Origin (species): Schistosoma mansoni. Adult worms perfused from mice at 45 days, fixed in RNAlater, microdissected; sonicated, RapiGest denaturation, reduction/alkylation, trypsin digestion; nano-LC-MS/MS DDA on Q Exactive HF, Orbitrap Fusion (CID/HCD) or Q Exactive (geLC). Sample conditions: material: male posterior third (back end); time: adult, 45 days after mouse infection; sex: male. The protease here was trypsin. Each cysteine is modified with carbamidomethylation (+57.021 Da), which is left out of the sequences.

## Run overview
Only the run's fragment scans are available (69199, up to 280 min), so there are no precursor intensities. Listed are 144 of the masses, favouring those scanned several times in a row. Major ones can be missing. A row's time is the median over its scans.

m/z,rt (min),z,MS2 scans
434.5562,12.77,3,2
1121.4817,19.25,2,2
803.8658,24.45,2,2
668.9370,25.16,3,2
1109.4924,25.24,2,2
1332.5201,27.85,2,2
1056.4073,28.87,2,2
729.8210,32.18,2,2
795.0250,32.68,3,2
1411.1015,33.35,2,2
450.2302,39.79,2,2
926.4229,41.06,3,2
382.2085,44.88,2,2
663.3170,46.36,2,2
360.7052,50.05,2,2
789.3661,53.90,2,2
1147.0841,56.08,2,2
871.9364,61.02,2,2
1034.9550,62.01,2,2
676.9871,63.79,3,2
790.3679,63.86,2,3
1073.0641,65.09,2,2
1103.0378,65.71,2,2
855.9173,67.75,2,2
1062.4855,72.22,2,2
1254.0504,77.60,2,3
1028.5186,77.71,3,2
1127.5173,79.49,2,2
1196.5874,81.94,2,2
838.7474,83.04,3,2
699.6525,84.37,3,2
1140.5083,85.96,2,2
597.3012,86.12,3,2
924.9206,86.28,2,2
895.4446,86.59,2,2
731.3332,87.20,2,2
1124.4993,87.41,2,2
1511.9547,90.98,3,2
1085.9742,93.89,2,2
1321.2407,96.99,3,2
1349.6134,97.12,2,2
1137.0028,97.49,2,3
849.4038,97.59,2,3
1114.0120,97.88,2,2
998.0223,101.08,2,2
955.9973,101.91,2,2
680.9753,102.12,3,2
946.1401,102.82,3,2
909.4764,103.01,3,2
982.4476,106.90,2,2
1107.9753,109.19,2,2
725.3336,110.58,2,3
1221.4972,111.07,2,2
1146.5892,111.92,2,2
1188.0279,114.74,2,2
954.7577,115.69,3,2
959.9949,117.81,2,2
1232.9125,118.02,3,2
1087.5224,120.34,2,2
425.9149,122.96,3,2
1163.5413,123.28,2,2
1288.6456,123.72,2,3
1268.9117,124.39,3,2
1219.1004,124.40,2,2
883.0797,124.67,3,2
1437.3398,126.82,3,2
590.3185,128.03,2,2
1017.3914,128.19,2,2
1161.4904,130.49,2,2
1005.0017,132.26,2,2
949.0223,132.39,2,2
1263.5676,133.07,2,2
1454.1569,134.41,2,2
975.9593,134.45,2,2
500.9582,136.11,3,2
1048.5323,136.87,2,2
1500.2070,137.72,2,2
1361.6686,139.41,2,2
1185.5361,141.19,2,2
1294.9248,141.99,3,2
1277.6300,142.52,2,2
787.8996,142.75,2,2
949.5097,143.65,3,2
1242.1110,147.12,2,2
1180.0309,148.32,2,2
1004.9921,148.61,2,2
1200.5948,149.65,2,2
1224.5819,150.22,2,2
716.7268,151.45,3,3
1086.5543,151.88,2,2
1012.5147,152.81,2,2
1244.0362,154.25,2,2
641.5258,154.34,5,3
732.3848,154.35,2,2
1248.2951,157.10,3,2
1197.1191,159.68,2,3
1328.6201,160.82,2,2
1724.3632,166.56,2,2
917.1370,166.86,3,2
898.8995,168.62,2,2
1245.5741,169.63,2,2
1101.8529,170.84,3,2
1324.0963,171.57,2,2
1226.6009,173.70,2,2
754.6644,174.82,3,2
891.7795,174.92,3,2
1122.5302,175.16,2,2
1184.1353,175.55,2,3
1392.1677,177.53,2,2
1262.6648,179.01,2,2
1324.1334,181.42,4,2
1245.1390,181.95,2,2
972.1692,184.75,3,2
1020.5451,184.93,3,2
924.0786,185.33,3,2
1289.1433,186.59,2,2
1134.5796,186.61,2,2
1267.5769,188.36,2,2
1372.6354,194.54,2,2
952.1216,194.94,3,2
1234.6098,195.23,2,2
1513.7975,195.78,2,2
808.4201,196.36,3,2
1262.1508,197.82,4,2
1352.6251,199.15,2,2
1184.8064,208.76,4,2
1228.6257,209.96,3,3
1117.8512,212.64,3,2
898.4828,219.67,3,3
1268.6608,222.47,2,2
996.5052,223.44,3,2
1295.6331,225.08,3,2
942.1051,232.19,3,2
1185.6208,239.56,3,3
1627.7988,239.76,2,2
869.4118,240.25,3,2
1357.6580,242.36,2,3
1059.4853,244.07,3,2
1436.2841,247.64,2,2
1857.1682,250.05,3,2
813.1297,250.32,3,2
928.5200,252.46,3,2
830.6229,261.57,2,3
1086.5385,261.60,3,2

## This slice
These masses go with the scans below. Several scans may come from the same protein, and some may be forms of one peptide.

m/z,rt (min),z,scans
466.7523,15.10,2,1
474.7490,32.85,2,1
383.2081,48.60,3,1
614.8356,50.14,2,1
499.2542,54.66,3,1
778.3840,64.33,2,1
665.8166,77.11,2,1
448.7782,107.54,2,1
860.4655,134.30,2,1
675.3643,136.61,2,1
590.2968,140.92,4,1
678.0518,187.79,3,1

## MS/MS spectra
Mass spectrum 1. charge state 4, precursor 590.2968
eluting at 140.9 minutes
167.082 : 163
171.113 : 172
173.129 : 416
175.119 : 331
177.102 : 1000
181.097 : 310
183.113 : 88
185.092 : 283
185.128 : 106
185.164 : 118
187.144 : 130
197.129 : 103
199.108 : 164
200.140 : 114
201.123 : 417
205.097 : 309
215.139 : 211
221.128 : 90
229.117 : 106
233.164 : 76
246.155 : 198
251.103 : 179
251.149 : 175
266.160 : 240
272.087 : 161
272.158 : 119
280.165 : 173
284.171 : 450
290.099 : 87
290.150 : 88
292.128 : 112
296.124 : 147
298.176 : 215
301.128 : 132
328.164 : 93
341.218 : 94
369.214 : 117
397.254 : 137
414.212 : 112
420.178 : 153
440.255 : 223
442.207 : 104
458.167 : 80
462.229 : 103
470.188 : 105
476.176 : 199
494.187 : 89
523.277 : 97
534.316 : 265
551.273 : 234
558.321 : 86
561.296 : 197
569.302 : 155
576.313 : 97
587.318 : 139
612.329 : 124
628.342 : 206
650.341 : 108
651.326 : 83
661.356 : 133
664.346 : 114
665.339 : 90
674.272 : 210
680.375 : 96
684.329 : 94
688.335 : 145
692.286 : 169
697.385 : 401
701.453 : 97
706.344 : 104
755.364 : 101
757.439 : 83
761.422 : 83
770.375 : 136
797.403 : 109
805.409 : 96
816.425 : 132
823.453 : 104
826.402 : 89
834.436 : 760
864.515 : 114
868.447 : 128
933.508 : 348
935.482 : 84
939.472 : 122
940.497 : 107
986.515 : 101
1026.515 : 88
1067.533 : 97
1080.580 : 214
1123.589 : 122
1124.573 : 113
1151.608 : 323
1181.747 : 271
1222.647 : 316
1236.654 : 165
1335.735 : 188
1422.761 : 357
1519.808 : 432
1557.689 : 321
Annotation: 284.17 (y2); 397.25 (y3); 534.32 (y4); 697.39 (y5); 834.44 (y6); 933.51 (y7); 1080.58 (y8); 1151.61 (y9); 576.31 (y9++); 1222.65 (y10); 1335.74 (y11); 1422.76 (y12); 1519.81 (y13); 205.10 (b2); 292.13 (b3); 494.19 (b5); 692.29 (b7); 266.16 (y2-H2O); 476.18 (b5-H2O); 674.27 (b7-H2O); 177.10 (a2); 272.09 (int(SSD-H2O)); 272.16 (int(SLA)); 280.17 (int(PSL-H2O)); 290.10 (int(SSD)); 290.15 (int(AAF)); 298.18 (int(PSL)); 369.21 (int(PSLA)); 414.21 (int(YHI)); 551.27 (int(HYHI)); 587.32 (int(PSLAAF))
Call: GFSSDPTFPSLAAFVHYHIHK (99%)
From: SH2 domain-containing protein (A0A5K4F5P4)

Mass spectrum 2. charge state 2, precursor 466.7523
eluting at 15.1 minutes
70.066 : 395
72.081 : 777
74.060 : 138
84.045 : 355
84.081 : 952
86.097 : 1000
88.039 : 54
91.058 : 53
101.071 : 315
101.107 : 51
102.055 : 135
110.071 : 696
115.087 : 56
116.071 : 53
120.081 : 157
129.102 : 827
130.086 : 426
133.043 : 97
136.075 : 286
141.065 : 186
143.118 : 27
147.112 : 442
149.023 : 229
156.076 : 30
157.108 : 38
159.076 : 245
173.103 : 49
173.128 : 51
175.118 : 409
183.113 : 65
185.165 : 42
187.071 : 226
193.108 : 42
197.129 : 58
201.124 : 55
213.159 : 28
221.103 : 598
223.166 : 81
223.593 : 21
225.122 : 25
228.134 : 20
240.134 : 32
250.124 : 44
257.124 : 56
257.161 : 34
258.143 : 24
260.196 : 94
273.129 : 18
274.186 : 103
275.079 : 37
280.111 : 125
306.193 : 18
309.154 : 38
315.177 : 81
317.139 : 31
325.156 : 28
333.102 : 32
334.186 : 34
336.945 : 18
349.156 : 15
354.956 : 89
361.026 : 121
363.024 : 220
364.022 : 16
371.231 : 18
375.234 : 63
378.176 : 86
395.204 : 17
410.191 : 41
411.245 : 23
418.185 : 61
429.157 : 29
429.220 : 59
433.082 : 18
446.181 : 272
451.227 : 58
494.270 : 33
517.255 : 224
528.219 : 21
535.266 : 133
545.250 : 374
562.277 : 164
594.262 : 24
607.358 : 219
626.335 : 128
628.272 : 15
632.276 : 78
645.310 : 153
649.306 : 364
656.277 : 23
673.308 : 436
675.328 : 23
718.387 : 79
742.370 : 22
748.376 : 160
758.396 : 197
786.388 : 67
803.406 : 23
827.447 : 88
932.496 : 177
Annotation: 147.11 (y1); 260.20 (y2); 317.14 (b2); 446.18 (b3); 545.25 (b4); 273.13 (b4++); 673.31 (b5); 786.39 (b6); 129.10 (y1-H2O); 130.09 (y1-NH3); 371.23 (y3-NH3); 429.16 (b3-NH3); 528.22 (b4-NH3); 656.28 (b5-NH3); 418.19 (a3); 517.26 (a4); 645.31 (a5); 758.40 (a6); 932.50 (p); 72.08 (immonium V); 84.05 (immonium E-H2O); 84.08 (immonium K-NH3); 86.10 (immonium L/I); 101.07 (immonium Q); 101.11 (immonium K); 102.06 (immonium E); 133.04 (immonium C(cam))
Call: RCEVQIK (95%)
From: SH2 domain-containing protein (A0A5K4F5P4)
Likely also present: GEVNCTVR [z=2] - 175.12 (y1); 187.07 (b2); 274.19 (y2); 375.23 (y3); 535.27 (y4); 649.31 (y5); 748.38 (y6)

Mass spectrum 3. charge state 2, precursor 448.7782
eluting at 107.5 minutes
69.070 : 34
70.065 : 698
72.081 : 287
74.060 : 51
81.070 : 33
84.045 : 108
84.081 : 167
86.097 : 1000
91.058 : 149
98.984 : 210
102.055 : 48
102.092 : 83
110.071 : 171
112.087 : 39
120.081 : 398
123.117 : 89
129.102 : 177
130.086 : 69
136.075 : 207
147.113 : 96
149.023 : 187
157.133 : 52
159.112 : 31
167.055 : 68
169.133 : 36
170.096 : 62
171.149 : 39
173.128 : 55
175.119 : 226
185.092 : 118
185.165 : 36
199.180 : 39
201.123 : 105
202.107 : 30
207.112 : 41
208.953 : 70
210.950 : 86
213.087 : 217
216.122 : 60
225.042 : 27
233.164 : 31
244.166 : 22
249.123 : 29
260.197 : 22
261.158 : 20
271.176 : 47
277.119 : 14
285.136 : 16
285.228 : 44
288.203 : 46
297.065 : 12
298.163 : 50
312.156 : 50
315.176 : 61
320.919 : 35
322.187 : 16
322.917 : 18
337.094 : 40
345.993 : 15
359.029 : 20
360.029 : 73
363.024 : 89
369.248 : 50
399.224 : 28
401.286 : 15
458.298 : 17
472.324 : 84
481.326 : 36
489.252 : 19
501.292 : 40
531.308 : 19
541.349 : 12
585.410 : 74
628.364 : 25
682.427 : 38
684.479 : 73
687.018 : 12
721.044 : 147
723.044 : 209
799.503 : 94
Annotation: 175.12 (y1); 288.20 (y2); 401.29 (y3); 472.32 (y4); 585.41 (y5); 684.48 (y6); 799.50 (y7); 213.09 (b2); 312.16 (b3); 271.18 (y2-NH3); 185.09 (a2); 399.22 (int(DVIA)); 70.07 (immonium P); 72.08 (immonium V); 86.10 (immonium L/I); 112.09 (immonium R-NH3)
Call: PDVIALLR (99%)
From: SH2 domain-containing protein (A0A5K4F5P4)

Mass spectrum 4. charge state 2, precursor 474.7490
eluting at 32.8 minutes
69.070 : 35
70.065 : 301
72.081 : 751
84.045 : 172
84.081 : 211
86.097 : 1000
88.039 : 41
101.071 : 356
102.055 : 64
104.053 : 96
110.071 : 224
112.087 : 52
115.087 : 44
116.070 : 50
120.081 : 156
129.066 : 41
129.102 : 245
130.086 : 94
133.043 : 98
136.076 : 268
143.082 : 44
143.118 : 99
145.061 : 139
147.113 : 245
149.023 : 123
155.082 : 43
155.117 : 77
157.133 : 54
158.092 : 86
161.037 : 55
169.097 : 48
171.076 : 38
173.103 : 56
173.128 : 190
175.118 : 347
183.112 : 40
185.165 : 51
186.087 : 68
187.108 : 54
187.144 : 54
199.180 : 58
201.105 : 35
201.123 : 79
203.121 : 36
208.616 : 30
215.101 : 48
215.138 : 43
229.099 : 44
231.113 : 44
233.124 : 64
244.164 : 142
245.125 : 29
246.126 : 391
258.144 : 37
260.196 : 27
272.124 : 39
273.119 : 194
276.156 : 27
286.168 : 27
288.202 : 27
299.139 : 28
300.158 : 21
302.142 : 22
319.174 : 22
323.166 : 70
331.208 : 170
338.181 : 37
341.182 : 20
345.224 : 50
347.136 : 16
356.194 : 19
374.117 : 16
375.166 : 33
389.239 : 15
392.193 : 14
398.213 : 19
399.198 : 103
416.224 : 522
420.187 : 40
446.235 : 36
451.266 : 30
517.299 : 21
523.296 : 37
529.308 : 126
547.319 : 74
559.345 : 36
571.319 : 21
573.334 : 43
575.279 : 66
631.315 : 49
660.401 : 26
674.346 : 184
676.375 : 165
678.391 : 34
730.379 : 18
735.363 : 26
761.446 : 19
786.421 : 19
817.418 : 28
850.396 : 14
Annotation: 175.12 (y1); 319.17 (y3); 416.22 (y4); 208.62 (y4++); 529.31 (y5); 676.38 (y6); 145.06 (b2); 273.12 (b3); 420.19 (b4); 158.09 (y1-NH3); 302.14 (y3-NH3); 398.21 (y4-H2O); 399.20 (y4-NH3); 786.42 (y7-H2O); 245.13 (a3); 392.19 (a4); 70.07 (immonium P); 84.05 (immonium Q-NH3); 86.10 (immonium L/I); 101.07 (immonium Q); 112.09 (immonium R-NH3); 120.08 (immonium F)
Call: SGQFIPGSR (99%)
From: SH2 domain-containing protein (A0A5K4F5P4)
Likely also present: CIVEDGVR [z=2] - 331.21 (y3); 446.24 (y4); 575.28 (y5); 674.35 (y6)

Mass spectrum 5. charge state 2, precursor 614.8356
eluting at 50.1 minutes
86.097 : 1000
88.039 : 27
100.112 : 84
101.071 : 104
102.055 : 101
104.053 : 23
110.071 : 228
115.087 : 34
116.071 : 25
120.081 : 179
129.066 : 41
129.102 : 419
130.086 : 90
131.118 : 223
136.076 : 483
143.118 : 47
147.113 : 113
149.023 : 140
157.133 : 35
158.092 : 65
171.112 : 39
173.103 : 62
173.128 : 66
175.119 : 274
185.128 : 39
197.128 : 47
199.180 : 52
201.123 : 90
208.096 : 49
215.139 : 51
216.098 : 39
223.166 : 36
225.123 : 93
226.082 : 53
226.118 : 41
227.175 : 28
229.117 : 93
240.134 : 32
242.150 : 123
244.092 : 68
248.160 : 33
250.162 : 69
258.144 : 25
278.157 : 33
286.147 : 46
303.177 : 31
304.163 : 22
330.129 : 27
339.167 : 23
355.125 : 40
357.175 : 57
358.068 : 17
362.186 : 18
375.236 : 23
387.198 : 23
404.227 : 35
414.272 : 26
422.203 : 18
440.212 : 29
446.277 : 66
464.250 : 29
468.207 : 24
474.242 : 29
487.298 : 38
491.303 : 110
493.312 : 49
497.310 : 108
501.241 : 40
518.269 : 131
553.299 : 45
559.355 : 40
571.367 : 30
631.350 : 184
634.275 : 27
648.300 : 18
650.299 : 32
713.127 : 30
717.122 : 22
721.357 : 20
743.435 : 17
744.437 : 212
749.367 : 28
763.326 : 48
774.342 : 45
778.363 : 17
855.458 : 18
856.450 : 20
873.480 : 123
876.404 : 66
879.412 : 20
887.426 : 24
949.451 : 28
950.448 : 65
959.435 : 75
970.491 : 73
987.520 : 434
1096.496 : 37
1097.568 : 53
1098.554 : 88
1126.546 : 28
Annotation: 175.12 (y1); 303.18 (y2); 404.23 (y3); 518.27 (y4); 631.35 (y5); 744.44 (y6); 873.48 (y7); 987.52 (y8); 242.15 (b2); 158.09 (y1-NH3); 286.15 (y2-NH3); 387.20 (y3-NH3); 501.24 (y4-NH3); 855.46 (y7-H2O); 856.45 (y7-NH3); 970.49 (y8-NH3); 1097.57 (y9-H2O); 1098.55 (y9-NH3); 225.12 (b2-NH3); 339.17 (b3-NH3); 468.21 (b4-NH3); 357.18 (int(NEL)); 86.10 (immonium L/I); 101.07 (immonium Q); 102.06 (immonium E)
Call: LQNELLNTQR (99%)
From: SH2 domain-containing protein (A0A5K4F5P4)

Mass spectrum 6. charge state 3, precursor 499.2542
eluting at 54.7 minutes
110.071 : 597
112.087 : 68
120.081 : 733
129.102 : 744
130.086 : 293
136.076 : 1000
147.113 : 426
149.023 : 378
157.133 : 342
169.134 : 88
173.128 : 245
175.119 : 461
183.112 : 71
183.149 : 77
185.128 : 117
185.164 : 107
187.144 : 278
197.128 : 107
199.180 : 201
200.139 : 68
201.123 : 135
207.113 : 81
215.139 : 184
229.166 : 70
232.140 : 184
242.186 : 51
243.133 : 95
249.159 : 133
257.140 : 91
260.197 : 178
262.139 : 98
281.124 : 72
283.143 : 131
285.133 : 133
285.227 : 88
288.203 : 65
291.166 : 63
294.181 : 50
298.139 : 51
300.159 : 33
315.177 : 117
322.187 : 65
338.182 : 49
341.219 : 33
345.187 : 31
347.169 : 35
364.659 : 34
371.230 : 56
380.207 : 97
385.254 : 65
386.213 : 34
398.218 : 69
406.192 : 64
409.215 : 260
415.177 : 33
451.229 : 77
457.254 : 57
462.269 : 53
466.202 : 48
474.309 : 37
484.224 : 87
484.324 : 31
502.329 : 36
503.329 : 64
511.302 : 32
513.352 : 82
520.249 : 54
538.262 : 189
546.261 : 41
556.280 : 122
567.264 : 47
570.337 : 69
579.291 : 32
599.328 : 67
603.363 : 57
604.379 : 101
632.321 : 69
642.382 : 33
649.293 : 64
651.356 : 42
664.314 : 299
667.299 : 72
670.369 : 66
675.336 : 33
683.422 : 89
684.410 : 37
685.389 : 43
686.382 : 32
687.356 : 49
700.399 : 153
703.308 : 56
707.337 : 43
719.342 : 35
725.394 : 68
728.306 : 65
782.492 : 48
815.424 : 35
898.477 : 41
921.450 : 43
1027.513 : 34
Annotation: 175.12 (y1); 232.14 (y2); 347.17 (y3); 484.22 (y4); 728.31 (y6); 364.66 (y6++); 285.13 (b2); 398.22 (b3); 511.30 (b4); 567.26 (y5-CH4SO); 664.31 (y6-CH4SO); 921.45 (y9-CH4SO); 380.21 (b3-H2O); 651.36 (b6-H2O); 257.14 (a2); 371.23 (int(IGTV)); 110.07 (immonium H); 112.09 (immonium R-NH3); 120.08 (immonium F)
Call: HFLIGTVPM[+15.9949]HDGR (99%)
From: SH2 domain-containing protein (A0A5K4F5P4)

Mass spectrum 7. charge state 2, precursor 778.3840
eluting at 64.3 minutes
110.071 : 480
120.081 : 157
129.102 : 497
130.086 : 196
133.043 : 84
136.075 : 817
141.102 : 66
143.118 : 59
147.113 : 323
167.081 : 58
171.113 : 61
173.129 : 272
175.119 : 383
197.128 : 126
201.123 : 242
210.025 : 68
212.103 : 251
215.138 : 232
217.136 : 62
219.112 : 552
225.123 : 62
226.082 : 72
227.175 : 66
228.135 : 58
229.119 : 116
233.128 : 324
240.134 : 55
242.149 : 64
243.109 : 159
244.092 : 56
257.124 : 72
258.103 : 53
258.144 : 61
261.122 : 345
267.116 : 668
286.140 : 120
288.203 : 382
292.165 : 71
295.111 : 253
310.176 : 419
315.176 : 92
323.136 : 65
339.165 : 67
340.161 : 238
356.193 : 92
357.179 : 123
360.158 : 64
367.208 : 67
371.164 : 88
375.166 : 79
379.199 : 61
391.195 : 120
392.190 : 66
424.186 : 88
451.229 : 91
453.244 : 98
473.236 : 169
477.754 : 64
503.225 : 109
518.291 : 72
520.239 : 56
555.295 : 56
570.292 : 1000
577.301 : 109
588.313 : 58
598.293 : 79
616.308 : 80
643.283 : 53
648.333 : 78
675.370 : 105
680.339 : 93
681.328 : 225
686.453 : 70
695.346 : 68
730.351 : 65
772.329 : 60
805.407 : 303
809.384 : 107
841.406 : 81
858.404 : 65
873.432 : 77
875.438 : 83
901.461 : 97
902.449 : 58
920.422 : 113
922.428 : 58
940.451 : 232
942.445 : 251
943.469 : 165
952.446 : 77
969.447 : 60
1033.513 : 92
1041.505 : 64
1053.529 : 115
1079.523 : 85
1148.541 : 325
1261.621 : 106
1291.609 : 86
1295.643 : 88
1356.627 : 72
Annotation: 147.11 (y1); 310.18 (y2); 473.24 (y3); 570.29 (y4); 940.45 (y7); 1053.53 (y8); 1295.64 (y10); 261.12 (b2); 375.17 (b3); 503.23 (b4); 616.31 (b5); 730.35 (b6); 858.40 (b7); 129.10 (y1-H2O); 130.09 (y1-NH3); 292.17 (y2-H2O); 681.33 (y5-NH3); 809.38 (y6-NH3); 243.11 (b2-H2O); 598.29 (b5-H2O); 969.45 (b8-NH3); 233.13 (a2); 588.31 (a5); 340.16 (int(PNQ)); 356.19 (int(NQL)); 371.16 (int(NQQ)); 424.19 (int(PYY)); 453.24 (int(PNQL)); 695.35 (int(PNQLNQ)); 136.08 (immonium Y)
Call: YPNQLNQQPYYK (99%)
From: SH2 domain-containing protein (A0A5K4F5P4)

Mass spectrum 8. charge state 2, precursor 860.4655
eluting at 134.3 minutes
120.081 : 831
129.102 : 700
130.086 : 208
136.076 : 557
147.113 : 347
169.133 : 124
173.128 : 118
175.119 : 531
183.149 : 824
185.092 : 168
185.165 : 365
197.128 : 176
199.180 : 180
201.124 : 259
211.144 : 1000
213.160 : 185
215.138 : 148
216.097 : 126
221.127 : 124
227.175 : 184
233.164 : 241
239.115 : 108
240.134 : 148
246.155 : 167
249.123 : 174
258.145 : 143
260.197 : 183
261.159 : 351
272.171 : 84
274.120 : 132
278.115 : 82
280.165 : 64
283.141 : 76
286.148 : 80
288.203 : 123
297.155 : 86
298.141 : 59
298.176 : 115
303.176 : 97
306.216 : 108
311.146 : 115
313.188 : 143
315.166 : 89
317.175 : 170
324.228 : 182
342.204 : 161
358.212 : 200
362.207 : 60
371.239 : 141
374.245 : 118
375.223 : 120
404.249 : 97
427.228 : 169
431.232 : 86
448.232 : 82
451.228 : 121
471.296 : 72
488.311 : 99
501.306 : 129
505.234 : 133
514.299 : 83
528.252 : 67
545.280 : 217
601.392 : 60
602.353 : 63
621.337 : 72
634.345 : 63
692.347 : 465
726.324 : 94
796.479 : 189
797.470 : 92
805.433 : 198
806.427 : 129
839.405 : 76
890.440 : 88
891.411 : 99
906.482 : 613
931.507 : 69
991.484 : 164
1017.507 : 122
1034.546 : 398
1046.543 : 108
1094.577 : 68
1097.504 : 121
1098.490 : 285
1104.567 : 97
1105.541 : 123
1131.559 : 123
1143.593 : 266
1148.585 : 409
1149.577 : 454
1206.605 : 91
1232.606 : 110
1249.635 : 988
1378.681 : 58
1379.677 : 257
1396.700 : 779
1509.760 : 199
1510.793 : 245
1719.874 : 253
Annotation: 175.12 (y1); 303.18 (y2); 431.23 (y3); 545.28 (y4); 692.35 (y5); 805.43 (y6); 906.48 (y7); 1034.55 (y8); 1148.59 (y9); 1249.64 (y10); 1396.70 (y11); 1509.76 (y12); 211.14 (b2); 324.23 (b3); 471.30 (b4); 286.15 (y2-NH3); 528.25 (y4-NH3); 1017.51 (y8-NH3); 1131.56 (y9-NH3); 1232.61 (y10-NH3); 1378.68 (y11-H2O); 1379.68 (y11-NH3); 306.22 (b3-H2O); 183.15 (a2); 197.13 (int(TL-H2O)); 215.14 (int(TL)); 216.10 (int(TN)); 221.13 (int(FT-CO)); 233.16 (int(LF-CO)); 249.12 (int(FT)); 261.16 (int(LF)); 358.21 (int(PLF)); 362.21 (int(LFT)); 120.08 (immonium F)
Call: LPLFTNQTLFNQQR (99%)
From: SH2 domain-containing protein (A0A5K4F5P4)

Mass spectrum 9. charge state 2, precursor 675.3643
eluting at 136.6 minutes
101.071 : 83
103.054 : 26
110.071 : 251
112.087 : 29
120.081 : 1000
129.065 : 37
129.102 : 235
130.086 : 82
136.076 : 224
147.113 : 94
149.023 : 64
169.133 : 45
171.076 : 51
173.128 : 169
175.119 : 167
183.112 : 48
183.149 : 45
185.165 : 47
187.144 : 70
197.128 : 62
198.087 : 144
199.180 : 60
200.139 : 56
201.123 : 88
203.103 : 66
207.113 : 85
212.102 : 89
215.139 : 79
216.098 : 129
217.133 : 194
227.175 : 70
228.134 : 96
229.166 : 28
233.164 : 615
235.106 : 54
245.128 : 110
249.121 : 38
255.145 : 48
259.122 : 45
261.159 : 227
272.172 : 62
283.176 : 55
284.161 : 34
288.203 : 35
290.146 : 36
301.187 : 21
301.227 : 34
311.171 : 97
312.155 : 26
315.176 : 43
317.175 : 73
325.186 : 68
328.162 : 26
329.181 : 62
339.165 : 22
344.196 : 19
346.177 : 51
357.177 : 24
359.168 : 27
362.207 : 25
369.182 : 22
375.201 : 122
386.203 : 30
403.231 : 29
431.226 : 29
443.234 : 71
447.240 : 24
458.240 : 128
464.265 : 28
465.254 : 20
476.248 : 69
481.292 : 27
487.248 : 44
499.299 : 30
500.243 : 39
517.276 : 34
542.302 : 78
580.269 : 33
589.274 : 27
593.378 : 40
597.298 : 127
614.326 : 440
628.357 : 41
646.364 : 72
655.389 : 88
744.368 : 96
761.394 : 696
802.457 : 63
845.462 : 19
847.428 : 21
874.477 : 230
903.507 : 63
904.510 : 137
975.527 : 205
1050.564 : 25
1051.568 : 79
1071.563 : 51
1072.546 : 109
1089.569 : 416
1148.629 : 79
Annotation: 290.15 (y2); 403.23 (y3); 517.28 (y4); 614.33 (y5); 761.39 (y6); 874.48 (y7); 975.53 (y8); 1089.57 (y9); 261.16 (b2); 375.20 (b3); 476.25 (b4); 386.20 (y3-NH3); 500.24 (y4-NH3); 597.30 (y5-NH3); 744.37 (y6-NH3); 1071.56 (y9-H2O); 1072.55 (y9-NH3); 458.24 (b4-H2O); 233.16 (a2); 187.14 (int(TI-CO)); 197.13 (int(TI-H2O)); 198.09 (int(NT-H2O)); 200.14 (int(IN-CO)); 212.10 (int(PN)); 215.14 (int(TI)); 216.10 (int(NT)); 217.13 (int(FP-CO)); 228.13 (int(IN)); 245.13 (int(FP)); 311.17 (int(INT-H2O)); 325.19 (int(PNL)); 329.18 (int(INT)); 344.20 (int(TIF-H2O)); 359.17 (int(FPN)); 362.21 (int(TIF)); 481.29 (int(PNLR)); 112.09 (immonium R-NH3); 120.08 (immonium F)
Call: FINTIFPNLRD (99%)
From: SH2 domain-containing protein (A0A5K4F5P4)

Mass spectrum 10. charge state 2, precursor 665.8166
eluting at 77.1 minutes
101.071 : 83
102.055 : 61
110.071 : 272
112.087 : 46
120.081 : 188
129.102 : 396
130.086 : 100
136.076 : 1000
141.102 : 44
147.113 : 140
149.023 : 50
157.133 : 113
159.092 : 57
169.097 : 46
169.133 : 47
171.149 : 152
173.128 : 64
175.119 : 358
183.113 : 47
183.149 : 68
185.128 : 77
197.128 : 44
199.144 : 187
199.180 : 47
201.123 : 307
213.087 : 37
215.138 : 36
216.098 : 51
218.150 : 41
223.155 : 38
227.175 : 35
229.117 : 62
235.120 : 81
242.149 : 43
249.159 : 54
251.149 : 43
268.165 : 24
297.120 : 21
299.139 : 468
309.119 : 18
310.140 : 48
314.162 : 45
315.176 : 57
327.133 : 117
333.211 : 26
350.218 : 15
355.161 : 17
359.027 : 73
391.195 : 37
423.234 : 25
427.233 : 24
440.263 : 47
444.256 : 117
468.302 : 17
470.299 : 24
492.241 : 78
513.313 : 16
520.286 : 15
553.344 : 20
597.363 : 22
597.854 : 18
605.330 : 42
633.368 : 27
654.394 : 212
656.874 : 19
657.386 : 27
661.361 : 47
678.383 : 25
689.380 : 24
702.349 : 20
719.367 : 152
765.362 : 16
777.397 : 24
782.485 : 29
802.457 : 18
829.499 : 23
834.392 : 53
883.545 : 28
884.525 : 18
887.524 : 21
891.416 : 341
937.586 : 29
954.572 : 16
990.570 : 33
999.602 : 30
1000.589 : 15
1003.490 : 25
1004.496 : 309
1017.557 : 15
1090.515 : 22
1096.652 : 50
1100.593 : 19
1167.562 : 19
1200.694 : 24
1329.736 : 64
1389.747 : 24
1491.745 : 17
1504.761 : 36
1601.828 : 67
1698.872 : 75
Annotation: 175.12 (y1); 391.20 (y3); 492.24 (y4); 605.33 (y5); 719.37 (y6); 834.39 (y7); 891.42 (y8); 1004.50 (y9); 1167.56 (y10); 327.13 (b2); 702.35 (y6-NH3); 309.12 (b2-H2O); 299.14 (a2); 102.06 (immonium E); 112.09 (immonium R-NH3); 136.08 (immonium Y)
Call: YYLGDNLTSER (99%)
From: SH2 domain-containing protein (A0A5K4F5P4)
Likely also present: VVVPPDYGNTATKPIPATR [z=3] - 199.14 (b2); 444.26 (y4); 654.39 (y6); 782.49 (y7); 954.57 (y9); 1389.75 (y13); 1601.83 (y15); 1698.87 (y16)

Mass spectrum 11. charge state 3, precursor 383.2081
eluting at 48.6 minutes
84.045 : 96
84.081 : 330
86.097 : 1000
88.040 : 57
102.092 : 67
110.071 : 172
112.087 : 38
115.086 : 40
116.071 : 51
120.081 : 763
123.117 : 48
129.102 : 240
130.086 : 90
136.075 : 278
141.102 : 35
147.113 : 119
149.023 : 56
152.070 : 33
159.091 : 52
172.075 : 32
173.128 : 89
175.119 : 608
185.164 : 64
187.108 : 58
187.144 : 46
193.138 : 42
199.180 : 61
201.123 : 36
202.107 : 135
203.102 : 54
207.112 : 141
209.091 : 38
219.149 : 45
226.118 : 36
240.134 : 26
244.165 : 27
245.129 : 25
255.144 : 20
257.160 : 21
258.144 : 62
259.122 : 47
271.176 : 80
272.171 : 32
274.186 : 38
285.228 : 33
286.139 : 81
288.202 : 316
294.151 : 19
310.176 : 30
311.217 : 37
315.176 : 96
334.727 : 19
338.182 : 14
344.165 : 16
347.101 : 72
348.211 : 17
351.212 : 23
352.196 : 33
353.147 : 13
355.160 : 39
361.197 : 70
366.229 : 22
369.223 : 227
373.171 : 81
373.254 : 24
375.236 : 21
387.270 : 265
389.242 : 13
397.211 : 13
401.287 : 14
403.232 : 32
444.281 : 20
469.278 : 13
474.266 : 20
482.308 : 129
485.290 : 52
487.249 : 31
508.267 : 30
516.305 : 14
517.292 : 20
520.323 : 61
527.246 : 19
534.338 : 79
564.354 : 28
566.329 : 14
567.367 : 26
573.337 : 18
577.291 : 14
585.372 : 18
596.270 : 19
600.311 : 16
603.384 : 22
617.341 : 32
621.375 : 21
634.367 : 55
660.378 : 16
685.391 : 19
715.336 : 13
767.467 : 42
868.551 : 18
Annotation: 175.12 (y1); 288.20 (y2); 387.27 (y3); 534.34 (y4); 621.38 (y5); 373.17 (b3); 527.25 (b5); 487.25 (b9++); 271.18 (y2-NH3); 660.38 (y6-H2O); 226.12 (b2-H2O); 355.16 (b3-H2O); 596.27 (b6-H2O); 88.04 (a1); 240.13 (int(KE-H2O)); 258.14 (int(KE)); 84.05 (immonium E-H2O); 84.08 (immonium K-NH3); 86.10 (immonium L/I); 112.09 (immonium R-NH3); 120.08 (immonium F)
Call: DKEPGSFVIR (99%)
From: SH2 domain-containing protein (A0A5K4F5P4)

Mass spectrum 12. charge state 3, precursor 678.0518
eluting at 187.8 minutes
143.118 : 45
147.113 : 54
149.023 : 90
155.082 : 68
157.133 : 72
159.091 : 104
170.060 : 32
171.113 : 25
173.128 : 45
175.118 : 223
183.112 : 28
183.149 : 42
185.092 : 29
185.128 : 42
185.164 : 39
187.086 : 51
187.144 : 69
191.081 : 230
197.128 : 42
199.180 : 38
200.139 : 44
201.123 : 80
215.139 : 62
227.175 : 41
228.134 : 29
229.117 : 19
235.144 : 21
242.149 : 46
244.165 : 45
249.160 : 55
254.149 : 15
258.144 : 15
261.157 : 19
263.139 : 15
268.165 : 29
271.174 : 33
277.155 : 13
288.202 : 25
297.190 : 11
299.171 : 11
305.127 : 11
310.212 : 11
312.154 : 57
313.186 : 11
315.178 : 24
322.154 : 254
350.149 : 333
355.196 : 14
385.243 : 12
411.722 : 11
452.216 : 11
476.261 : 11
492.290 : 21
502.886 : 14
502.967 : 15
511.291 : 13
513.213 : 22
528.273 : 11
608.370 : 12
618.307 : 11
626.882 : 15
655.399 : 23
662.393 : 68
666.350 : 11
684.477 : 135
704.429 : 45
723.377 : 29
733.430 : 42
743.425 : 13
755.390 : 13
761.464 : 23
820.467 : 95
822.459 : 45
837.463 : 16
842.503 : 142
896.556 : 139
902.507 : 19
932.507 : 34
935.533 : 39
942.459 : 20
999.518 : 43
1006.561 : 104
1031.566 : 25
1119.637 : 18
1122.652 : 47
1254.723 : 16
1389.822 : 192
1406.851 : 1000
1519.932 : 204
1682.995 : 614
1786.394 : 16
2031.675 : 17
Relative to scan 3, this peptide measures about 1135.59 Da heavier. Shared peaks include scan 3's y1, y2 and y6.
Annotation: 175.12 (y1); 288.20 (y2); 684.48 (y6); 896.56 (y8); 655.40 (y12++); 1406.85 (y13); 1519.93 (y14); 1683.00 (y15); 350.15 (b2); 513.21 (b3); 271.17 (y2-NH3); 1122.65 (y10-NH3); 1389.82 (y13-NH3); 322.15 (a2); 143.12 (int(GI-CO)); 155.08 (int(PG)); 157.13 (int(IA-CO)); 171.11 (int(GI)); 173.13 (int(IS-CO)); 183.11 (int(IS-H2O)); 185.13 (int(IA)); 199.18 (int(LL-CO)); 201.12 (int(IS)); 227.18 (int(LL)); 249.16 (int(YL-CO)); 258.14 (int(GIS)); 268.17 (int(LPG)); 277.16 (int(YL)); 312.15 (int(PDV)); 355.20 (int(PGIS)); 159.09 (immonium W)
Call: YWYLPGISRPDVIALLR (98%)
From: SH2 domain-containing protein (A0A5K4F5P4)

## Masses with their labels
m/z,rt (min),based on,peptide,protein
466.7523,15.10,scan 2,RCEVQIK,SH2 domain-containing protein (A0A5K4F5P4)
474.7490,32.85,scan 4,SGQFIPGSR,SH2 domain-containing protein (A0A5K4F5P4)
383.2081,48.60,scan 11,DKEPGSFVIR,SH2 domain-containing protein (A0A5K4F5P4)
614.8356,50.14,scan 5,LQNELLNTQR,SH2 domain-containing protein (A0A5K4F5P4)
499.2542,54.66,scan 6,HFLIGTVPM[+15.9949]HDGR,SH2 domain-containing protein (A0A5K4F5P4)
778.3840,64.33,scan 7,YPNQLNQQPYYK,SH2 domain-containing protein (A0A5K4F5P4)
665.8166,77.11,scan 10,YYLGDNLTSER,SH2 domain-containing protein (A0A5K4F5P4)
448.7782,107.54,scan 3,PDVIALLR,SH2 domain-containing protein (A0A5K4F5P4)
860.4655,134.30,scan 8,LPLFTNQTLFNQQR,SH2 domain-containing protein (A0A5K4F5P4)
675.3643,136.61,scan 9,FINTIFPNLRD,SH2 domain-containing protein (A0A5K4F5P4)
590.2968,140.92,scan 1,GFSSDPTFPSLAAFVHYHIHK,SH2 domain-containing protein (A0A5K4F5P4)
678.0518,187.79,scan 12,YWYLPGISRPDVIALLR,SH2 domain-containing protein (A0A5K4F5P4)

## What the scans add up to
- Scans 1, 2, 3, 4, 5, 6, 7, 8, 9, 10, 11 and 12: 12 peptides of SH2 domain-containing protein (A0A5K4F5P4). These scans cover residues 80-99, 139-150, 252-261, 686-712, 748-760, 768-788, 798-811, 878-884 and 973-983 of its 983 residues.